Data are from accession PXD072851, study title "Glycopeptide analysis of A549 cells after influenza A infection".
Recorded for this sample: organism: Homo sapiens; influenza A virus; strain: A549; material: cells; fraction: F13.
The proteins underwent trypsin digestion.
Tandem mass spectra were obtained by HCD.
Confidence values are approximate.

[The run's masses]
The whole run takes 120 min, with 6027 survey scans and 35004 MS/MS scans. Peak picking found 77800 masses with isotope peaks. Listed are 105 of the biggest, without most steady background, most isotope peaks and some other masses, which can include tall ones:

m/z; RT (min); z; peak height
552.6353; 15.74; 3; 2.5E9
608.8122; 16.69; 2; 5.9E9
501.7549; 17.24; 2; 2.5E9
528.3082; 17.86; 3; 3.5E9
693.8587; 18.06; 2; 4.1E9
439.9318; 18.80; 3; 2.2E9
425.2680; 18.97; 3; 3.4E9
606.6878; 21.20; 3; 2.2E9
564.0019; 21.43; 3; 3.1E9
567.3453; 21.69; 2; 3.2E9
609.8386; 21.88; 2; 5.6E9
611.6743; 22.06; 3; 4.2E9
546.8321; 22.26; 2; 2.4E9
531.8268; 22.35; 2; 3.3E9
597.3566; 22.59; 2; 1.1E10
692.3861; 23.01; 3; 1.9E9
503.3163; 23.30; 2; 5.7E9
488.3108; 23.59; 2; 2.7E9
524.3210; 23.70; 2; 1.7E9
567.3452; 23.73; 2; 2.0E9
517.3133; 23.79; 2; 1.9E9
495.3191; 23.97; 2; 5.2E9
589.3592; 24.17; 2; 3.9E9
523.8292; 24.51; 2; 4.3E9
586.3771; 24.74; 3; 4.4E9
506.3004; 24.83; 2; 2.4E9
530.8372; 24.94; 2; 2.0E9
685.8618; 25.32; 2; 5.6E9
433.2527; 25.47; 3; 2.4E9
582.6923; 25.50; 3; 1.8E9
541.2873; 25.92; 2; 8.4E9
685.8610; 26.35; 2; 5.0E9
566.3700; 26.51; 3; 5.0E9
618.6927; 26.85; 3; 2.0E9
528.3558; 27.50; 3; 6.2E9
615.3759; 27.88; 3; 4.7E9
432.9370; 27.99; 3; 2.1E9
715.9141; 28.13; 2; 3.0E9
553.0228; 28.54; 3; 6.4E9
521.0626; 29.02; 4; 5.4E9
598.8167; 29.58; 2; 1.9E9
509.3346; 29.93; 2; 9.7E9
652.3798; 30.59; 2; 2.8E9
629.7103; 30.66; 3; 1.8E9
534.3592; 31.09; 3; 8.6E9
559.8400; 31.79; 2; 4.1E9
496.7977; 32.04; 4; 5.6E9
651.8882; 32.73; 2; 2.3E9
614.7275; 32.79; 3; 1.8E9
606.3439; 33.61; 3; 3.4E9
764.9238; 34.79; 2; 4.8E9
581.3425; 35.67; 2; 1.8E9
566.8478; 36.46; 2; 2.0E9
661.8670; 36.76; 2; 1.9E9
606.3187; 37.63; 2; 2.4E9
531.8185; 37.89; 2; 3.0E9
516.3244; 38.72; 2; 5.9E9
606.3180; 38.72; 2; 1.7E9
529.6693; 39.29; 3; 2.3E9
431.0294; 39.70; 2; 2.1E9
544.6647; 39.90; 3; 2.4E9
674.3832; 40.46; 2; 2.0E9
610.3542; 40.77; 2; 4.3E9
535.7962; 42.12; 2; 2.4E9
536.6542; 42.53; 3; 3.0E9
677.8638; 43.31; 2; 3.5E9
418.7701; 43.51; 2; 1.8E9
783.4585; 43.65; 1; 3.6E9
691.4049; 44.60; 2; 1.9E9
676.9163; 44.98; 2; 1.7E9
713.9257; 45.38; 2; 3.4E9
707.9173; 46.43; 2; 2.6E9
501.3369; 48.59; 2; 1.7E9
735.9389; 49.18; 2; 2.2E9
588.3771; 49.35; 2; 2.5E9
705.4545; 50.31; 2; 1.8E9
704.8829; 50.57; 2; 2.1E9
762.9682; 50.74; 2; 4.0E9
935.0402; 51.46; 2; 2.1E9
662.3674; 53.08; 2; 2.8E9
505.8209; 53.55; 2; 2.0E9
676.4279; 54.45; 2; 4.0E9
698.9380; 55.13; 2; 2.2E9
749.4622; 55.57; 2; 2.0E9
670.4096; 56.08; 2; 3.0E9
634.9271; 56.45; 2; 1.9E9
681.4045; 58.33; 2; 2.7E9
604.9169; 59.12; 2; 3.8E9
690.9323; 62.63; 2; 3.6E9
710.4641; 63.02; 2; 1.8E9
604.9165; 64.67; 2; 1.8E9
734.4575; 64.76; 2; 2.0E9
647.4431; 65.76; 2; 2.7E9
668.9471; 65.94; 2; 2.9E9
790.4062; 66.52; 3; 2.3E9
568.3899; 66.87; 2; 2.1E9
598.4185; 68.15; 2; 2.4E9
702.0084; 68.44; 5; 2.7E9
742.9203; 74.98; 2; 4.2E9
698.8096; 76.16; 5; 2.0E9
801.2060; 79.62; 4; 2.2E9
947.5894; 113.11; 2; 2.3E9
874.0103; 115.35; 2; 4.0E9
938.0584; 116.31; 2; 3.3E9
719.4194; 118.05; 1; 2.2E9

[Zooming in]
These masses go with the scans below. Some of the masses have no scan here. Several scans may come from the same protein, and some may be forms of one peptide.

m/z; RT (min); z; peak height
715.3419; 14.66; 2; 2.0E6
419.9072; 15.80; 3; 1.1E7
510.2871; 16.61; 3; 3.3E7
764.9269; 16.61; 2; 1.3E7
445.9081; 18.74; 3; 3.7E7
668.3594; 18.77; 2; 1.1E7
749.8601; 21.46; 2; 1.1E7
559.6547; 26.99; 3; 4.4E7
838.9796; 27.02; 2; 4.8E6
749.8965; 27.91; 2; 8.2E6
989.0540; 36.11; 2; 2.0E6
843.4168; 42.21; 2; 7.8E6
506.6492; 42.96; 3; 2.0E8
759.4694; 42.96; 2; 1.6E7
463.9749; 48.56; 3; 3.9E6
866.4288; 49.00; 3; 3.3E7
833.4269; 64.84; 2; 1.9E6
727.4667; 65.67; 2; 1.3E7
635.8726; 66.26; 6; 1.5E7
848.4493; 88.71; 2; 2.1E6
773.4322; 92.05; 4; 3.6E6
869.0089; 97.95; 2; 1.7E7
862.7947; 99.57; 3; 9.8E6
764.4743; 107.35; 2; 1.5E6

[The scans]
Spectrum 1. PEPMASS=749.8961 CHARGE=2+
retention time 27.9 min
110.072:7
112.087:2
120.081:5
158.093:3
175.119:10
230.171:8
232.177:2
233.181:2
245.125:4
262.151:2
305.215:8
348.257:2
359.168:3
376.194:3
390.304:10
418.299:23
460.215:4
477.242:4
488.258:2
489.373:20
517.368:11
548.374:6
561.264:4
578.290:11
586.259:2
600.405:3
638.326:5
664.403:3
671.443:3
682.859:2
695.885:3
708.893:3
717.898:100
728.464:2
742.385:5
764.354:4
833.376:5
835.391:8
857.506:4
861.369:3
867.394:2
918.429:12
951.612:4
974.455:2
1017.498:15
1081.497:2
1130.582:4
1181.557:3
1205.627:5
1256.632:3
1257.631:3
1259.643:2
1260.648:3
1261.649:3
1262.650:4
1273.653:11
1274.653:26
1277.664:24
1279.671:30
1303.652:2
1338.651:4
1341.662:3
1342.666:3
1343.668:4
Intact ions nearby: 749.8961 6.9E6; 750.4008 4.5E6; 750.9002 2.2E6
Marked peaks: y1 175.119, y2 262.151, y3 376.194, y4 477.242, y5 578.290, y7 764.354, y8 835.391, y10 1081.497, b1 418.299, b2 517.368, b3 664.403, y1-NH3 158.093, y2-NH3 245.125, y3-NH3 359.168, y4-NH3 460.215, y5-NH3 561.264, y9-CH4SO 918.429, y10-CH4SO 1017.498, b3-CH4SO 600.405, b4-CH4SO 671.443, b5-CH4SO 728.464, b6-CH4SO 857.506, a1 390.304, a2 489.373, p-CH4SO²⁺ 717.898, imm R-NH3 112.087, tag ion 305.215
Call: (tmtpro)-LVM(ox)AGETTNSR
Match probability: 99%
Source protein: DNA (cytosine-5)-methyltransferase 1 (DNMT1, P26358)

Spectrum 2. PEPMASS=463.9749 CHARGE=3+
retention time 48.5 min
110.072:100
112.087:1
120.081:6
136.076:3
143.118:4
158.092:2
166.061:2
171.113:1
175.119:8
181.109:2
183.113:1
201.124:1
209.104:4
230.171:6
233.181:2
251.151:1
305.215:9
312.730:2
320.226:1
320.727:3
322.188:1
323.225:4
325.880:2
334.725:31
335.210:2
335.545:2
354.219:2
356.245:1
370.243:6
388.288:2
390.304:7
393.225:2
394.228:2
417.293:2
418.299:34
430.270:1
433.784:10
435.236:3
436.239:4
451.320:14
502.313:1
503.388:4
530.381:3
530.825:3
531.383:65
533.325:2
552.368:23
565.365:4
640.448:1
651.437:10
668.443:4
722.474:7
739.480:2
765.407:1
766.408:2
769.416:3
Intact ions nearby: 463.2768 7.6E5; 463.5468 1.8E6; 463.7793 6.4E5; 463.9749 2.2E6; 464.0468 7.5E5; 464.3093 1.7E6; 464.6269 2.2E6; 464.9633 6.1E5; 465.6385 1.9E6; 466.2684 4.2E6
Marked peaks: y1 451.320, y2 552.368, y3 651.437, y4 722.474, y5²⁺ 430.270, b1 418.299, b2 531.383, b3 668.443, b3²⁺ 334.725, b4 739.480, b4²⁺ 370.243, a1 390.304, a2 503.388, a3 640.448, internal AV-CO 143.118, internal AV 171.113, internal HA-CO 181.109, internal VT-H2O 183.113, internal VT 201.124, internal HA 209.104, internal IH 251.151, internal IHA 322.188, imm H 110.072, tag ion 305.215
Call: (tmtpro)-IIHAVTK(tmtpro)
Match probability: 99%
Source protein: Serine-protein kinase ATM (ATM, Q13315)

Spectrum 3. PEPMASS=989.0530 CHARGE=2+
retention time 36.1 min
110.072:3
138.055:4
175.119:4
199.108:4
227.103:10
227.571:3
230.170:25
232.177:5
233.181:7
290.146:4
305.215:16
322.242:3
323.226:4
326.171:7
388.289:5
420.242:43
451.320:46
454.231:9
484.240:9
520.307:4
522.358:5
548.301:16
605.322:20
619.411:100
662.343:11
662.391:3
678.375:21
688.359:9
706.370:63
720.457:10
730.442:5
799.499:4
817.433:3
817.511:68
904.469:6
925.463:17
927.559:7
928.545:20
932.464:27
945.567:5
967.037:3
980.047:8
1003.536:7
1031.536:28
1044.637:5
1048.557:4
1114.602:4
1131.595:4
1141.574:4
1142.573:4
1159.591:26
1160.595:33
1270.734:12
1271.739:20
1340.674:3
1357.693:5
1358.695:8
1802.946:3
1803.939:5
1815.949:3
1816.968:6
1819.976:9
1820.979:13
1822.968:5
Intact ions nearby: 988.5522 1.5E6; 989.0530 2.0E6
Marked peaks: y1 451.320, y2 522.358, y3 619.411, y4 720.457, y5 817.511, y6 945.567, y7 1044.637, y9 1270.734, b1 420.242, b2 548.301, b3 605.322, b4 706.370, b6 932.464, b7 1031.536, b8 1159.591, b10 1357.693, y5-H2O 799.499, y6-H2O 927.559, y6-NH3 928.545, b4-H2O 688.359, b8-H2O 1141.574, b8-NH3 1142.573, b10-NH3 1340.674, a2 520.307, a4 678.375, a6 904.469, a7 1003.536, a8 1131.595, p-NH3²⁺ 980.047, internal TP 199.108, internal PE 227.103, internal PEV 326.171, internal PEVQ 454.231, tag ion 305.215, b8 iso1 1160.595, y9 iso1 1271.739, b10 iso1 1358.695
Call: (tmtpro)-DQGTPEVQPTPAK(tmtpro) via the M+1 peak
Match probability: 99%
Source protein: ATP-dependent DNA helicase Q5 (RECQL5, O94762)

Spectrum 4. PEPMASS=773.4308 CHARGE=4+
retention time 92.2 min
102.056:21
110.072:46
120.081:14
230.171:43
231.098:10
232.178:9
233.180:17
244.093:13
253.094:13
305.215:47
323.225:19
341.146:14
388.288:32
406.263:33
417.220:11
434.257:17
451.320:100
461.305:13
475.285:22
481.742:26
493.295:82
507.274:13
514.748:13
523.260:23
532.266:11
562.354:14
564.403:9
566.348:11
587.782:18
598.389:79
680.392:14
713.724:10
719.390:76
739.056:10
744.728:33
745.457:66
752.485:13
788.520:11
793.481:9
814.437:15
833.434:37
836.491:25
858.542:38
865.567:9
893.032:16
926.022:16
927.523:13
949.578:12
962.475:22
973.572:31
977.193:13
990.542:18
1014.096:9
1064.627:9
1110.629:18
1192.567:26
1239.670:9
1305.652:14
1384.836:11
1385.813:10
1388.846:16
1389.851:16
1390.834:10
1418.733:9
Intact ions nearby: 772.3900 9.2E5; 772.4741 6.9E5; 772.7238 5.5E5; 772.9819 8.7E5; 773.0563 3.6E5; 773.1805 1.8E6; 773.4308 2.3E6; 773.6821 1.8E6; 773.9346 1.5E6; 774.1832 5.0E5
Marked peaks: y1 451.320, y2 598.389, y3 745.457, y4 858.542, y5 973.572, y6 1110.629, y7 1239.670, y8²⁺ 836.491, y9²⁺ 893.032, y10²⁺ 949.578, y11²⁺ 1014.096, y12²⁺ 1064.627, b1 406.263, b2 493.295, b4 719.390, b5 833.434, b6 962.475, b8 1192.567, b9 1305.652, b10 1418.733, b11²⁺ 926.022, b12²⁺ 990.542, b14³⁺ 744.728, b2-H2O 475.285, a3 562.354, internal ET 231.098, internal EN 244.093, internal HD 253.094, internal PEN 341.146, internal ELIK(tmtpro) 788.520, internal K(tmtpro)EHD 814.437, imm E 102.056, imm H 110.072, imm F 120.081, tag ion 305.215
Call: (tmtpro)-TSPENETELIK(tmtpro)EHDLFFK(tmtpro) via the M+1 peak
Match probability: 99%
Source protein: Phospholipid-transporting ATPase IF (ATP11B, Q9Y2G3)

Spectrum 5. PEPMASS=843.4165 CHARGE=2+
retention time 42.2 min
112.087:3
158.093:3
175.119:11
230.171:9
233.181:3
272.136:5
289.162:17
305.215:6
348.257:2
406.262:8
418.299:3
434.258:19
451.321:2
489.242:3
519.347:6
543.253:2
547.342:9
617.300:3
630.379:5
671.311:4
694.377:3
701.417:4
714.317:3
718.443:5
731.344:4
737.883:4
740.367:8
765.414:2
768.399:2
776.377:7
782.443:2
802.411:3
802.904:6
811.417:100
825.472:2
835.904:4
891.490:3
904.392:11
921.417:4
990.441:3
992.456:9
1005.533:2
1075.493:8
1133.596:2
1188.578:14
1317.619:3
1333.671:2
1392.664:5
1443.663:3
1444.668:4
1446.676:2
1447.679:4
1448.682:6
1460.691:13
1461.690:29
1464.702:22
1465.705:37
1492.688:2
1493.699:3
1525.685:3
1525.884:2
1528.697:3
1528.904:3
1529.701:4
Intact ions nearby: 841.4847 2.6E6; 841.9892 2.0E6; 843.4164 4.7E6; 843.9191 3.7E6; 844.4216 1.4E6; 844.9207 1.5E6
Marked peaks: y1 175.119, y2 289.162, y4 489.242, y5 617.300, y6 731.344, y7 921.417, y8 992.456, b1 434.258, b2 547.342, b3 694.377, b4 765.414, y1-NH3 158.093, y2-NH3 272.136, y6-NH3 714.317, y7-NH3 904.392, y9-CH4SO 1075.493, y10-CH4SO 1188.578, b3-CH4SO 630.379, b4-CH4SO 701.417, b5-CH4SO 891.490, b6-CH4SO 1005.533, b7-CH4SO 1133.596, b9-CH4SO 1333.671, b10-H2O 1493.699, a1 406.262, a2 519.347, p-CH4SO²⁺ 811.417, imm R-NH3 112.087, tag ion 305.215
Call: (tmtpro)-ELM(ox)AW(kyn)NQAENR
Match probability: 90%
Source protein: Small ribosomal subunit protein mS26 (MRPS26, Q9BYN8)

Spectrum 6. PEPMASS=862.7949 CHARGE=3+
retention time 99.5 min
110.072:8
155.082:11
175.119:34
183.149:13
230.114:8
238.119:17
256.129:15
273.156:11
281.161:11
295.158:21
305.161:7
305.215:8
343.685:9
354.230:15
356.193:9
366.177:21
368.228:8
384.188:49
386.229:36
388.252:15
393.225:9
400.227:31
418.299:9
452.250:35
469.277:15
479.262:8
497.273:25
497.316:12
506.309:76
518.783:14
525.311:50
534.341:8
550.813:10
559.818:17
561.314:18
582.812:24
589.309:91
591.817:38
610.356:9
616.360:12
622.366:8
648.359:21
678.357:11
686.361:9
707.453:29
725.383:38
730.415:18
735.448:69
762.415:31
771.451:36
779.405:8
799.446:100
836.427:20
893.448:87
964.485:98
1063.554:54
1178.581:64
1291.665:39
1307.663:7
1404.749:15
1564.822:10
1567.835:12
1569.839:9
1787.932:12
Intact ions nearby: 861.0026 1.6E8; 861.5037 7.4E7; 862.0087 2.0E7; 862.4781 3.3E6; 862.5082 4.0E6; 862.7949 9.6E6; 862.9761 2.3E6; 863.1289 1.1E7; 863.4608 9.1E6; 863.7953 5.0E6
Marked peaks: y1 175.119, y3 393.225, y4 506.309, y6 678.357, y7 779.405, y8 836.427, y9 893.448, y10 964.485, y11 1063.554, y12 1178.581, y13 1291.665, y14 1404.749, y18 1787.932, b1 452.250, b2 589.309, b2²⁺ 295.158, b3 686.361, b3²⁺ 343.685, b4 799.446, b4²⁺ 400.227, b8²⁺ 591.817, b9²⁺ 648.359, b11²⁺ 762.415, y2-NH3 305.161, b2-CH4SO 525.311, b3-CH4SO 622.366, b4-CH4SO 735.448, b7-H2O²⁺ 518.783, b8-H2O²⁺ 582.812, a2 561.314, a4 771.451, internal PG 155.082, internal TQ 230.114, internal PGT-H2O 238.119, internal PGT 256.129, internal PGTQ 384.188, internal PGTQL 497.273, internal PGTQLL 610.356, imm H 110.072, tag ion 305.215
Call: (tmtpro)-M(ox)HPLPGTQLLDVAGGTGDIAFR
Match probability: 99%
Source protein: 2-methoxy-6-polyprenyl-1,4-benzoquinol methylase, mitochondrial (COQ5, Q5HYK3)

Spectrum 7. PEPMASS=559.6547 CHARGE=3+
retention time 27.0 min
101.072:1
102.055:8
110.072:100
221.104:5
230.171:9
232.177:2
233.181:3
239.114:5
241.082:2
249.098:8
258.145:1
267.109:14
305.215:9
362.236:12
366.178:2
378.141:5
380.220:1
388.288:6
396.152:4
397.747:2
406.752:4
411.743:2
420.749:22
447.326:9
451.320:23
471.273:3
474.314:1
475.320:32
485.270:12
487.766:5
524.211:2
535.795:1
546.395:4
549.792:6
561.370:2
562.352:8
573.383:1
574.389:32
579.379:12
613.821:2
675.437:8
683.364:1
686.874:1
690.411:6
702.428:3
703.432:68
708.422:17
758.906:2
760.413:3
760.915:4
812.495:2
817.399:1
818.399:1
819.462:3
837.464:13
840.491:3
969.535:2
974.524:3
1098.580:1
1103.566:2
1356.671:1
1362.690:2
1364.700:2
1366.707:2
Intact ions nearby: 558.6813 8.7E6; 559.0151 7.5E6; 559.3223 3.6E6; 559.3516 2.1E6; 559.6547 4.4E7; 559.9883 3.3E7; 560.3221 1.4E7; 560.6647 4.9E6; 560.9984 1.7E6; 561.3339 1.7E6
Marked peaks: y1 451.320, y2 579.379, y3 708.422, y4 837.464, y5 974.524, y5²⁺ 487.766, y6 1103.566, b1 362.236, b2 475.320, b3 574.389, b4 703.432, b5 840.491, b5²⁺ 420.749, b6 969.535, b6²⁺ 485.270, b7 1098.580, b7²⁺ 549.792, b8²⁺ 613.821, y2-H2O 561.370, y2-NH3 562.352, y3-H2O 690.411, b5-H2O²⁺ 411.743, a2 447.326, a3 546.395, a4 675.437, a5 812.495, internal EH-CO 239.114, internal EH-H2O 249.098, internal EH 267.109, internal VEH 366.178, internal EHE-H2O 378.141, internal EHE 396.152, internal HEEQ 524.211, imm Q 101.072, imm E 102.055, imm H 110.072, tag ion 305.215
Call: (tmtpro)-GIVEHEEQK(tmtpro)
Match probability: 99%
Source protein: Splicing factor C9orf78 (C9orf78, Q9NZ63)

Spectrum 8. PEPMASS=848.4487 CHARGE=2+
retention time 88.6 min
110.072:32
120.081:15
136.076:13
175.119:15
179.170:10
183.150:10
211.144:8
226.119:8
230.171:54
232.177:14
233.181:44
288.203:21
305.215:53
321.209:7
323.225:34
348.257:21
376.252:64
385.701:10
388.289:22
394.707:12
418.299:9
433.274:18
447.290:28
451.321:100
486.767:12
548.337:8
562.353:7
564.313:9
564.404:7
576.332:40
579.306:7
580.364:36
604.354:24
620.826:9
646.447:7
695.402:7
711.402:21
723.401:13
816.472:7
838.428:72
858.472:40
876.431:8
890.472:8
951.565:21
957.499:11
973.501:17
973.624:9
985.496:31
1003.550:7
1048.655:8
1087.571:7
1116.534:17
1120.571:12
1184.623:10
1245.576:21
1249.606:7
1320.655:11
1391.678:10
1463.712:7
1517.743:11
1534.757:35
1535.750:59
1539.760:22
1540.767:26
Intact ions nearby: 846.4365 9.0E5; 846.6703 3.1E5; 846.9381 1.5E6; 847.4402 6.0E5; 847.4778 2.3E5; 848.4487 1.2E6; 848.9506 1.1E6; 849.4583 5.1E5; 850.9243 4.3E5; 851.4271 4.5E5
Marked peaks: y1 451.321, y2 580.364, y3 711.402, y4 858.472, y5 973.501, y6 1120.571, y7 1249.606, y8 1320.655, b1 376.252, b2 447.290, b3 576.332, b4 723.401, b5 838.428, b6 985.496, b7 1116.534, b8 1245.576, y2-H2O 562.353, a1 348.257, a3 548.337, a4 695.402, a6 957.499, imm F 120.081, tag ion 305.215
Call: (tmtpro)-AAEFDFMEK(tmtpro)
Match probability: 99%
Source protein: Protein C-mannosyl-transferase DPY19L1 (DPY19L1, Q2PZI1)

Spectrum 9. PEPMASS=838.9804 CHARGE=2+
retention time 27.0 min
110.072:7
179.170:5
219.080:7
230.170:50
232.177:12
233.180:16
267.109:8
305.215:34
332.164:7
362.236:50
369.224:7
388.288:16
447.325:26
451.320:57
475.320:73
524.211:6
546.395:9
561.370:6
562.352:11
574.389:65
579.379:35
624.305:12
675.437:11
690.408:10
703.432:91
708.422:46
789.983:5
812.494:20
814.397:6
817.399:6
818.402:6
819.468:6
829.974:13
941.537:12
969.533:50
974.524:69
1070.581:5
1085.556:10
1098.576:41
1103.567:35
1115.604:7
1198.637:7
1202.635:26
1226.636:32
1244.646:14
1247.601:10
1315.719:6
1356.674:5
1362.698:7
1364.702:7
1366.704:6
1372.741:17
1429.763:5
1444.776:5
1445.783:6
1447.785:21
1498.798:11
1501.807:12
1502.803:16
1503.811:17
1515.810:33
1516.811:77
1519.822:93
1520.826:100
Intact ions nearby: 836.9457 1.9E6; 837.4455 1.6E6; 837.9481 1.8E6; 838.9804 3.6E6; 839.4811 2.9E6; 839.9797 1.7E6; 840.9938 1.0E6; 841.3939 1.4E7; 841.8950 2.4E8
The same neutral mass as scan 7, in a different charge state and at about the same time. Shared peaks include scan 7's b4, b6, b7, y1, y2, y3, y5 and y6.
Marked peaks: y1 451.320, y2 579.379, y3 708.422, y5 974.524, y6 1103.567, y7 1202.635, y8 1315.719, b1 362.236, b2 475.320, b3 574.389, b4 703.432, b6 969.533, b7 1098.576, b8 1226.636, y2-H2O 561.370, y2-NH3 562.352, y3-H2O 690.408, y6-H2O 1085.556, a2 447.325, a3 546.395, a4 675.437, a6 941.537, a7 1070.581, a8 1198.637, p-H2O²⁺ 829.974, internal EH 267.109, internal HEEQ 524.211, imm H 110.072, tag ion 305.215
Call: (tmtpro)-GIVEHEEQK(tmtpro)
Match probability: 99%
Source protein: Splicing factor C9orf78 (C9orf78, Q9NZ63)

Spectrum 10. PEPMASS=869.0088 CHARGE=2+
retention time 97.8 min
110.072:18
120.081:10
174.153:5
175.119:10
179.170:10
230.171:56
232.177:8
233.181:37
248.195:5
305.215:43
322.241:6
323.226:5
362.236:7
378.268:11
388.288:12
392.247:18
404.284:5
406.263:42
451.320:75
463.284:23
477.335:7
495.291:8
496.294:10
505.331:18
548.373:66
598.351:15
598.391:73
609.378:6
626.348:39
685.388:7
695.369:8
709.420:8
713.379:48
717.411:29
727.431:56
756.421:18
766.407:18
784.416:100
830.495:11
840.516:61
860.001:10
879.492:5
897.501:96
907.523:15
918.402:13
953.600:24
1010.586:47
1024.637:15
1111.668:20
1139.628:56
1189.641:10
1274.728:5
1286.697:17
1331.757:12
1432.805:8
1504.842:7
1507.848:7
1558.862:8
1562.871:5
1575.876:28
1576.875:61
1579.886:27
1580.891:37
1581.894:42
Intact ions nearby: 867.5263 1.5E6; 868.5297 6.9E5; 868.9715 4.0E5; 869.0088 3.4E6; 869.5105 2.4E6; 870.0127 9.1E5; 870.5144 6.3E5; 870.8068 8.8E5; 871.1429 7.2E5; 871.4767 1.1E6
Marked peaks: y1 451.320, y2 598.391, y3 727.431, y4 840.516, y5 953.600, y6 1024.637, y7 1111.668, y8 1274.728, y9 1331.757, b1 406.263, b2 463.284, b3 626.348, b4 713.379, b5 784.416, b6 897.501, b7 1010.586, b8 1139.628, b9 1286.697, y3-H2O 709.420, b4-H2O 695.369, b5-H2O 766.407, b6-H2O 879.492, a1 378.268, a3 598.351, a4 685.388, a5 756.421, p-H2O²⁺ 860.001, imm F 120.081, tag ion 305.215
Call: (tmtpro)-TGYSAILEFK(tmtpro)
Match probability: 99%
Source protein: Oxysterol-binding protein-related protein 8 (OSBPL8, Q9BZF1)

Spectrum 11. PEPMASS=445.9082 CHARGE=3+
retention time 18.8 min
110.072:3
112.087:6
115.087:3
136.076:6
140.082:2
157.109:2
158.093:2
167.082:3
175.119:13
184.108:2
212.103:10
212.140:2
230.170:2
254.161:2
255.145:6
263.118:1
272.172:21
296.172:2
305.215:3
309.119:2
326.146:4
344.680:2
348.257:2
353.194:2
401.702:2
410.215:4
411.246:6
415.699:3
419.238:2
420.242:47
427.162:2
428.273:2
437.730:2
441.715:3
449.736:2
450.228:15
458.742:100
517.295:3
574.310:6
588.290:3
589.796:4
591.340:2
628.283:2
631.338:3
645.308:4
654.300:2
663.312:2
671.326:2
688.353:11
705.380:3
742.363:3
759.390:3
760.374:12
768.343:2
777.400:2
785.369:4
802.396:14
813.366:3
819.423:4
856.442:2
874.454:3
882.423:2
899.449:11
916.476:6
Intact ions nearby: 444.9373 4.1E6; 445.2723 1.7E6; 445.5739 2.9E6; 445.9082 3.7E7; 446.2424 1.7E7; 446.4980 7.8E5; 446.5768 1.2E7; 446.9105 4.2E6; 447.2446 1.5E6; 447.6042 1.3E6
Marked peaks: y1 175.119, y2 272.172, y3 428.273, y4 591.340, y4²⁺ 296.172, y5 705.380, y5²⁺ 353.194, y6 819.423, y6²⁺ 410.215, y7 916.476, y7²⁺ 458.742, b1 420.242, b2 517.295, b3 631.338, y1-H2O 157.109, y1-NH3 158.093, y2-H2O 254.161, y2-NH3 255.145, y3-NH3 411.246, y4-NH3 574.310, y5-NH3 688.353, y5-NH3²⁺ 344.680, y6-NH3 802.396, y6-NH3²⁺ 401.702, y7-NH3 899.449, y7-NH3²⁺ 450.228, internal PN-CO 184.108, internal PN 212.103, internal PNN 326.146, internal PNNYR 645.308, internal PNNYRP 742.363, imm R-NH3 112.087, imm Y 136.076, tag ion 305.215
Call: (tmtpro)-DPNNYRPR
Match probability: 99%
Source protein: ATP-binding cassette sub-family E member 1 (ABCE1, P61221)

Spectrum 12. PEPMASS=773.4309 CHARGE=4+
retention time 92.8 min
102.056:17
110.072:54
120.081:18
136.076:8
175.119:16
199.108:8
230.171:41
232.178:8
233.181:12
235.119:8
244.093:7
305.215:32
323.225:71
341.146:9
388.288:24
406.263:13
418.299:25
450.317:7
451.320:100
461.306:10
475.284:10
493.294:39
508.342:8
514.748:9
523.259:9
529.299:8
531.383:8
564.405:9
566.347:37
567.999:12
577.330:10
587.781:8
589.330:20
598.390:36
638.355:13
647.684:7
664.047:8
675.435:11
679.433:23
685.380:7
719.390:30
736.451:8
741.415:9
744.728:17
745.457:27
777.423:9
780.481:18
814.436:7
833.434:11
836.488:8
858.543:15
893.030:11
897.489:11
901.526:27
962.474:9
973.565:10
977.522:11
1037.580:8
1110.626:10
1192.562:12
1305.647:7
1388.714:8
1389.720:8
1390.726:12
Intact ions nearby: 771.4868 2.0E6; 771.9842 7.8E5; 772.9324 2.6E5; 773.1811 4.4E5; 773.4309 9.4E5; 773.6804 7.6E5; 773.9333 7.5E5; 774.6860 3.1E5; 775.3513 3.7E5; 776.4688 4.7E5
Marked peaks: y1 451.320, y2 598.390, y3 745.457, y4 858.543, y5 973.565, y6 1110.626, y8²⁺ 836.488, y9²⁺ 893.030, b1 406.263, b2 493.294, b4 719.390, b5 833.434, b6 962.474, b8 1192.562, b9 1305.647, b14³⁺ 744.728, b2-H2O 475.284, internal EN 244.093, internal PEN 341.146, internal DLFF 523.259, internal IK(tmtpro)E 675.435, internal K(tmtpro)EHD 814.436, imm E 102.056, imm H 110.072, imm F 120.081, tag ion 305.215
Call: (tmtpro)-TSPENETELIK(tmtpro)EHDLFFK(tmtpro) via the M+1 peak
Match probability: 99%
Source protein: Phospholipid-transporting ATPase IF (ATP11B, Q9Y2G3)

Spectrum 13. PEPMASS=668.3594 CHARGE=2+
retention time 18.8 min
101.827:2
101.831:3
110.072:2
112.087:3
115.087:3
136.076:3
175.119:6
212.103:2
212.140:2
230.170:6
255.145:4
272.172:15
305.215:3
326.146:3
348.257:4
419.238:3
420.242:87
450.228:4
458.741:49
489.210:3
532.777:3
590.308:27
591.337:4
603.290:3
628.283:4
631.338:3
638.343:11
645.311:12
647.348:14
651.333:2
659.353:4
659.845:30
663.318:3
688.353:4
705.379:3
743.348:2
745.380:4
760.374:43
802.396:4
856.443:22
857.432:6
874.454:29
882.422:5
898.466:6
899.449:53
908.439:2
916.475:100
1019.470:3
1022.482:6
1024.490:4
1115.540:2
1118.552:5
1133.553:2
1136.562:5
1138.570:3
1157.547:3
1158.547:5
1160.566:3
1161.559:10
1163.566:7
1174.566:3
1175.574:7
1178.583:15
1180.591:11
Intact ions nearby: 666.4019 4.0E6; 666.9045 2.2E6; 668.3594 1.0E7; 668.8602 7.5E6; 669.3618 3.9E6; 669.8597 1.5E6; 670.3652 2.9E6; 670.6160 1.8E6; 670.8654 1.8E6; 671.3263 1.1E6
The same neutral mass as scan 11, in a different charge state and at about the same time. Recurring here: that scan's b1, b3, y1, y2, y4, y5, y7 and y7²⁺.
Marked peaks: y1 175.119, y2 272.172, y4 591.337, y5 705.379, y7 916.475, y7²⁺ 458.741, b1 420.242, b3 631.338, b4 745.380, b5 908.439, b6²⁺ 532.777, y2-NH3 255.145, y5-NH3 688.353, y6-NH3 802.396, y7-NH3 899.449, y7-NH3²⁺ 450.228, p-H2O²⁺ 659.353, p-NH3²⁺ 659.845, internal PN 212.103, internal PNN 326.146, internal PNNY 489.210, internal PNNYR 645.311, imm R-NH3 112.087, imm Y 136.076, tag ion 305.215
Call: (tmtpro)-DPNNYRPR
Match probability: 99%
Source protein: ATP-binding cassette sub-family E member 1 (ABCE1, P61221)

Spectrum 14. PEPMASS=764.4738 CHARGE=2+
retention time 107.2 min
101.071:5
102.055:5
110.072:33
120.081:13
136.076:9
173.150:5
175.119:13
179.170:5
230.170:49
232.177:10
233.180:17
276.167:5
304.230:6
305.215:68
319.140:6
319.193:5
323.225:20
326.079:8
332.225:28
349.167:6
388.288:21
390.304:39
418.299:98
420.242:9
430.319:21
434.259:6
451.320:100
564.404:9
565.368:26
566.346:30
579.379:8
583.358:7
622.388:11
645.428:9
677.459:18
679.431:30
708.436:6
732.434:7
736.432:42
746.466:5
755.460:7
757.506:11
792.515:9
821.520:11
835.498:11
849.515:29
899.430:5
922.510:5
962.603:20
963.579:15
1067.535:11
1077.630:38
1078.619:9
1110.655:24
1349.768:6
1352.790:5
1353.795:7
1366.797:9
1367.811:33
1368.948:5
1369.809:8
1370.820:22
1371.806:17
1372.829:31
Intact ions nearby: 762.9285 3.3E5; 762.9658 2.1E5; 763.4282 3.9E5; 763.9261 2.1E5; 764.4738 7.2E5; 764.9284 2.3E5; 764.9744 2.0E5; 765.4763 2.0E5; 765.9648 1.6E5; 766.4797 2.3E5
Marked peaks: y1 451.320, y2 566.346, y3 679.431, y4 792.515, y6 963.579, y7 1110.655, b1 418.299, b2 565.368, b3 622.388, b4 736.432, b5 849.515, b6 962.603, b7 1077.630, a1 390.304, a4 708.436, a5 821.520, internal FGN 319.140, imm F 120.081, tag ion 305.215
Call: (tmtpro)-LFGNILDK(tmtpro)
Match probability: 99%
Source protein: DNA (cytosine-5)-methyltransferase 1 (DNMT1, P26358)

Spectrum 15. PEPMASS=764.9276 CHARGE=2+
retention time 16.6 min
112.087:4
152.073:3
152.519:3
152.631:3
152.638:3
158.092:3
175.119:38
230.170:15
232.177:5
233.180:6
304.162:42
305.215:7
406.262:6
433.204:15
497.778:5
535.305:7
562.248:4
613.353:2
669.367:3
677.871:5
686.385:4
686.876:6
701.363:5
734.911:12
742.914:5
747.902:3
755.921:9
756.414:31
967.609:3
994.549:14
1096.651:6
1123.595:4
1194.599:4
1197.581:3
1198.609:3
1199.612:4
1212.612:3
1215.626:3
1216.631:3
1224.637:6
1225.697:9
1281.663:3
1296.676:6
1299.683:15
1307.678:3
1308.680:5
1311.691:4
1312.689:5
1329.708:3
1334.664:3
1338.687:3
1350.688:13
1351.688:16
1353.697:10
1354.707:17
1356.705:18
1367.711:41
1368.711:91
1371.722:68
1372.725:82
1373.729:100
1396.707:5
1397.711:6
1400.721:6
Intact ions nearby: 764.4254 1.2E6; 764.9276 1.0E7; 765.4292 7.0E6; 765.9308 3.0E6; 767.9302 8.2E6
Marked peaks: y1 175.119, y2 304.162, y3 433.204, y4 562.248, y5 994.549, y5²⁺ 497.778, y6 1123.595, b1 406.262, b2 535.305, b3 967.609, b4 1096.651, b5 1225.697, b5²⁺ 613.353, b6²⁺ 677.871, y1-NH3 158.092, p-H2O²⁺ 755.921, p-NH3²⁺ 756.414, imm R-NH3 112.087, tag ion 305.215
Call: (tmtpro)-TEK(tmtpro)EEER
Match probability: 99%
Source protein: DNA (cytosine-5)-methyltransferase 1 (DNMT1, P26358)

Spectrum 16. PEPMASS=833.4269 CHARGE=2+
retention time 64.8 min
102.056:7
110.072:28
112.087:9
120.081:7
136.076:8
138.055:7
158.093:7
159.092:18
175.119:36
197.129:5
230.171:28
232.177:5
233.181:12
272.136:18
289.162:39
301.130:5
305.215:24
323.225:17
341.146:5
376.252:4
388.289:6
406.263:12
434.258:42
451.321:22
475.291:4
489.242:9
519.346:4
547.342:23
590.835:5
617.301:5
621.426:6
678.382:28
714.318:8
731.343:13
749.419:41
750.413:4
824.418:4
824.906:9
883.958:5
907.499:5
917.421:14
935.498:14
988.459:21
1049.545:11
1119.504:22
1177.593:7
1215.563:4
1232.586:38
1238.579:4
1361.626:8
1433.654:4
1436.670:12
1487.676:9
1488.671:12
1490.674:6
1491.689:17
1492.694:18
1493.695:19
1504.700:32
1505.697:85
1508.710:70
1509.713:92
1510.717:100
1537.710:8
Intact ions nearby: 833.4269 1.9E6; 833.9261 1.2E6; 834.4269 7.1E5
Compared with scan 5, the neutral mass is about 19.98 Da lighter. The peaks in common include scan 5's b1, b2, y1, y2, y4, y5 and y6.
Marked peaks: y1 175.119, y2 289.162, y4 489.242, y5 617.301, y6 731.343, y7 917.421, y8 988.459, y9 1119.504, y10 1232.586, b1 434.258, b2 547.342, b3 678.382, b4 749.419, b5 935.498, b6 1049.545, b7 1177.593, y1-NH3 158.093, y2-NH3 272.136, y6-NH3 714.318, y10-NH3 1215.563, a1 406.263, a2 519.346, a5 907.499, p-H2O²⁺ 824.418, p-NH3²⁺ 824.906, imm E 102.056, imm R-NH3 112.087, imm W 159.092, tag ion 305.215
Call: (tmtpro)-ELMAWNQAENR
Match probability: 90%
Source protein: Small ribosomal subunit protein mS26 (MRPS26, Q9BYN8)

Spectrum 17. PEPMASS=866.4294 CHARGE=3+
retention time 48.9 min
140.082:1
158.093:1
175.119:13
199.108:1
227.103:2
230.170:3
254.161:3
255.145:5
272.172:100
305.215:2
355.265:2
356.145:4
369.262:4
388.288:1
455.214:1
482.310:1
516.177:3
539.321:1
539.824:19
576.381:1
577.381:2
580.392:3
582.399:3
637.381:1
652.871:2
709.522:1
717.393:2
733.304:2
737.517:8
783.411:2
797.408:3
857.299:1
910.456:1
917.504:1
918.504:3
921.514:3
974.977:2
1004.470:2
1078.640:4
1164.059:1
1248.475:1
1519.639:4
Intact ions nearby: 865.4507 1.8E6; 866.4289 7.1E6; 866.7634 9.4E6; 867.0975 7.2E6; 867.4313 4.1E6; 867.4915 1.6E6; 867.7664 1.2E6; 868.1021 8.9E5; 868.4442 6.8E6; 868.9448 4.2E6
Marked peaks: y1 175.119, y2 272.172, y8 1004.470, y12 1519.639, b1 737.517, b1²⁺ 369.262, b3²⁺ 482.310, b4 1078.640, b4²⁺ 539.824, b6²⁺ 652.871, b7²⁺ 717.393, b8²⁺ 797.408, b10²⁺ 910.456, b11²⁺ 974.977, y1-NH3 158.093, y2-H2O 254.161, y2-NH3 255.145, a1 709.522, internal PE-CO 199.108, internal PE 227.103, internal PEE 356.145, internal PEEV 455.214, internal PEEC(cam) 516.177, internal PEEVYD 733.304, tag ion 305.215
Call: (tmtpro)-K(tmtpro)PEDPEEC(cam)PEEVYDPR
Match probability: 99%
Source protein: PSME3-interacting protein (PSME3IP1, Q9GZU8)

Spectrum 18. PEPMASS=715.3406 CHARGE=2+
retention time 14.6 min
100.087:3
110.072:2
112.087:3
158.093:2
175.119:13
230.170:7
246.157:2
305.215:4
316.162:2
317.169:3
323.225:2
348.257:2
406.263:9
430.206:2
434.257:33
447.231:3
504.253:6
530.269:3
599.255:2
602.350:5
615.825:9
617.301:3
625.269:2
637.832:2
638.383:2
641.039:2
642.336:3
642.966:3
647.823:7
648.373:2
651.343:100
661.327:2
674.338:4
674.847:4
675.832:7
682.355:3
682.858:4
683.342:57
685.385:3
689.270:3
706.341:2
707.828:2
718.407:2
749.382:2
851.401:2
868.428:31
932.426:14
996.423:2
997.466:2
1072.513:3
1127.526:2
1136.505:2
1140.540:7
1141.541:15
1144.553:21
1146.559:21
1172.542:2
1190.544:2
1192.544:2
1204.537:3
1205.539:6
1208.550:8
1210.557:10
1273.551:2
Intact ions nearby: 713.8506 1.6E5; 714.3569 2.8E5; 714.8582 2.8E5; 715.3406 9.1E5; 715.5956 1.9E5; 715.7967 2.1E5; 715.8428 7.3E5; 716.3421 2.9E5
Marked peaks: y1 175.119, y2 246.157, y4 447.231, y9 996.423, b1 434.257, b3 602.350, b4 749.382, y1-NH3 158.093, y3-NH3 316.162, y4-NH3 430.206, y5-CH4SO 530.269, y6-CH4SO 617.301, y9-CH4SO 932.426, b4-CH4SO 685.385, a1 406.263, p-CH4SO²⁺ 683.342, p-H2O²⁺ 706.341, imm R-NH3 112.087, tag ion 305.215
Call: (tmtpro)-EPAM(ox)SM(ox)NSAR
Match probability: 99%
Source protein: WD repeat and HMG-box DNA-binding protein 1 (WDHD1, O75717)

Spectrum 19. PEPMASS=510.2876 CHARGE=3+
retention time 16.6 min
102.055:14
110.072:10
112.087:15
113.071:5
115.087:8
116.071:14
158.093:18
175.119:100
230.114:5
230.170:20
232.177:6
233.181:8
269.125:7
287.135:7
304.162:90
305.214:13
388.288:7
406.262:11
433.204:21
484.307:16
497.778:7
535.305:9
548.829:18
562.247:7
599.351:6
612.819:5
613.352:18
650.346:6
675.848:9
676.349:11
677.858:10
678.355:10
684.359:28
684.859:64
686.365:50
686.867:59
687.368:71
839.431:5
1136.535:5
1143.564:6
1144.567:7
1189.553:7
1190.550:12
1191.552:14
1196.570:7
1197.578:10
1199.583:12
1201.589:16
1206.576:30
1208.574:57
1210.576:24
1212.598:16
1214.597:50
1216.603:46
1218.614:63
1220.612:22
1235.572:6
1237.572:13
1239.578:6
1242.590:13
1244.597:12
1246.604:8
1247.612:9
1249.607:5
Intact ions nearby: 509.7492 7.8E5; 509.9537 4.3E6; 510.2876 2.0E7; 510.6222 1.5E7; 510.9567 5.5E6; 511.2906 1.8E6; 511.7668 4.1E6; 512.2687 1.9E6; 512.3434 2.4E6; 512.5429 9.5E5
Same neutral mass as scan 15, at another charge and at about the same time. Recurring here: scan 15's b1, b2, b5²⁺, y1, y2, y3, y4 and y5²⁺.
Marked peaks: y1 175.119, y2 304.162, y3 433.204, y4 562.247, y5²⁺ 497.778, b1 406.262, b2 535.305, b3²⁺ 484.307, b4²⁺ 548.829, b5²⁺ 613.352, y1-NH3 158.093, y2-NH3 287.135, imm E 102.055, imm R-NH3 112.087, tag ion 305.214
Call: (tmtpro)-TEK(tmtpro)EEER
Match probability: 99%
Source protein: DNA (cytosine-5)-methyltransferase 1 (DNMT1, P26358)

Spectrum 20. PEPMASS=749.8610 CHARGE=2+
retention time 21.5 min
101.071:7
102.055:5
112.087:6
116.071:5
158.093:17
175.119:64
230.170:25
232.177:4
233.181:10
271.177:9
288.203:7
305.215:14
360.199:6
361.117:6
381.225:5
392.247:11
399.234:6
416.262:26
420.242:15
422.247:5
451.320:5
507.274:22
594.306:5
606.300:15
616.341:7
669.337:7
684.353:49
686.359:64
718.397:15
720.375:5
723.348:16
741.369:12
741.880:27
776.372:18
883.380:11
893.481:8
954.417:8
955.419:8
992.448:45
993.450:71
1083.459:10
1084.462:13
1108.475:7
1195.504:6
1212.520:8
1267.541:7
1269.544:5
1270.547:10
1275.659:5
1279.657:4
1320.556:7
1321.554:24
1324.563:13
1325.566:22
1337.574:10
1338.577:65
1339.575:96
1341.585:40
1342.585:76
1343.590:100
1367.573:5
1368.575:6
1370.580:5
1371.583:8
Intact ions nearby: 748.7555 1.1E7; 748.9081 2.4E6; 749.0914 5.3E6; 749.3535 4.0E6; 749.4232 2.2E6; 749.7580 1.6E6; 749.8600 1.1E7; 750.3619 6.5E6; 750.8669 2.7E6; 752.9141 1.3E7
Marked peaks: y1 175.119, y2 288.203, y3 416.262, y5 616.341, y6 776.372, y8 992.448, b1 392.247, b2 507.274, b3 594.306, b4 723.348, b5 883.380, b6 954.417, b7 1083.459, y1-NH3 158.093, y2-NH3 271.177, y3-NH3 399.234, internal EC(cam)A 361.117, imm Q 101.071, imm E 102.055, imm R-NH3 112.087, tag ion 305.215, b6 iso1 955.419
Call: (tmtpro)-SDSEC(cam)AEQLR
Match probability: 99%
Source protein: Phospholipid-transporting ATPase IF (ATP11B, Q9Y2G3)

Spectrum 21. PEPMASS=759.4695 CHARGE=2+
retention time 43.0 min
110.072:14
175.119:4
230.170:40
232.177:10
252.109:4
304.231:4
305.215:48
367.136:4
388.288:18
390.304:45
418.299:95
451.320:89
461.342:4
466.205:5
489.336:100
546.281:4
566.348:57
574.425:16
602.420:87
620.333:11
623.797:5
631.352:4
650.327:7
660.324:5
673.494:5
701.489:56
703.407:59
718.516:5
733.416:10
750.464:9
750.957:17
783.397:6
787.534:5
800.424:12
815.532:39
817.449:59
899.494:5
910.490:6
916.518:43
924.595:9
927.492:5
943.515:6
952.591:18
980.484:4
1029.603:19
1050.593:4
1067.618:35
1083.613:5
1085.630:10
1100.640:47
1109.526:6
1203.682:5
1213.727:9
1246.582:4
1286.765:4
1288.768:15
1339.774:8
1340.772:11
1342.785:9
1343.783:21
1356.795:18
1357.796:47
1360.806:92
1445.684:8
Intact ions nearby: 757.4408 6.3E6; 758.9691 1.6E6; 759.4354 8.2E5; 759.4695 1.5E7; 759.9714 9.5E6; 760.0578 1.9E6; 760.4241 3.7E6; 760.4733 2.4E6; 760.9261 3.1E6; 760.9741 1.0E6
Marked peaks: y1 451.320, y2 566.348, y3 703.407, y4 817.449, y5 916.518, y6 1029.603, y7 1100.640, b1 418.299, b2 489.336, b3 602.420, b4 701.489, b5 815.532, b6 952.591, b7 1067.618, y4-NH3 800.424, y5-NH3 899.494, y7-NH3 1083.613, b7-NH3 1050.593, a1 390.304, a2 461.342, a3 574.425, a4 673.494, a5 787.534, a6 924.595, p-H2O²⁺ 750.464, p-NH3²⁺ 750.957, internal NH 252.109, internal NHD 367.136, internal VNHD 466.205, imm H 110.072, tag ion 305.215
Call: (tmtpro)-IAIVNHDK(tmtpro)
Match probability: 99%
Source protein: ATP-binding cassette sub-family E member 1 (ABCE1, P61221)

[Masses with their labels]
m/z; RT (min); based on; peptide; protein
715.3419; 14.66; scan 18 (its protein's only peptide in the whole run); (tmtpro)-EPAM(ox)SM(ox)NSAR; WDHD1 (rests on one peptide)
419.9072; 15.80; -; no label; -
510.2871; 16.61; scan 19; (tmtpro)-TEK(tmtpro)EEER; DNMT1
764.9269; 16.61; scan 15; (tmtpro)-TEK(tmtpro)EEER; DNMT1
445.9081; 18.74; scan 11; (tmtpro)-DPNNYRPR; ABCE1
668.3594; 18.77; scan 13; (tmtpro)-DPNNYRPR; ABCE1
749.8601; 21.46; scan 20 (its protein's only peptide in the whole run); (tmtpro)-SDSEC(cam)AEQLR; ATP11B (rests on one peptide)
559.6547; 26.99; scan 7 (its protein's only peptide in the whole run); (tmtpro)-GIVEHEEQK(tmtpro); C9orf78 (rests on one peptide)
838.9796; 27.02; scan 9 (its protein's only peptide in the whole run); (tmtpro)-GIVEHEEQK(tmtpro); C9orf78 (rests on one peptide)
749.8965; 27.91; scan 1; (tmtpro)-LVM(ox)AGETTNSR; DNMT1
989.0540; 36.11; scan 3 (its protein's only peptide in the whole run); (tmtpro)-DQGTPEVQPTPAK(tmtpro) via the M+1 peak; RECQL5 (rests on one peptide)
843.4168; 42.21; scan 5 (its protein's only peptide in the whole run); (tmtpro)-ELM(ox)AW(kyn)NQAENR; MRPS26 (rests on one peptide)
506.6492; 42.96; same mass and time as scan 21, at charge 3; (tmtpro)-IAIVNHDK(tmtpro); ABCE1
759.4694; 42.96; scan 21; (tmtpro)-IAIVNHDK(tmtpro); ABCE1
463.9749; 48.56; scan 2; (tmtpro)-IIHAVTK(tmtpro); ATM
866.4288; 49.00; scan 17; (tmtpro)-K(tmtpro)PEDPEEC(cam)PEEVYDPR; PSME3IP1
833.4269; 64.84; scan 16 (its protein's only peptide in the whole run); (tmtpro)-ELMAWNQAENR; MRPS26 (rests on one peptide)
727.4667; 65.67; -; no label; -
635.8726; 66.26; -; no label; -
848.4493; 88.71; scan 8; (tmtpro)-AAEFDFMEK(tmtpro); DPY19L1
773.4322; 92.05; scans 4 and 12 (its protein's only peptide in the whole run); (tmtpro)-TSPENETELIK(tmtpro)EHDLFFK(tmtpro) via the M+1 peak; ATP11B (rests on one peptide)
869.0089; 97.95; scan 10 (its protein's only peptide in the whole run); (tmtpro)-TGYSAILEFK(tmtpro); OSBPL8 (rests on one peptide)
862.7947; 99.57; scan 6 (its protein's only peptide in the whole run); (tmtpro)-M(ox)HPLPGTQLLDVAGGTGDIAFR; COQ5 (rests on one peptide)
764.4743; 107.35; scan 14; (tmtpro)-LFGNILDK(tmtpro); DNMT1

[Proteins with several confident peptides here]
- Scans 1, 14, 15 and 19: 3 peptides of DNA (cytosine-5)-methyltransferase 1 (DNMT1, P26358). These scans cover residues 231-237, 1197-1207 and 1565-1572 of its 1616 residues.
- Scans 4, 12 and 20: 2 peptides of Phospholipid-transporting ATPase IF (ATP11B, Q9Y2G3). These scans cover residues 473-490 and 737-746 of its 1177 residues.
- Scans 11, 13 and 21: 2 peptides of ATP-binding cassette sub-family E member 1 (ABCE1, P61221). These scans cover residues 8-15 and 569-576 of its 599 residues.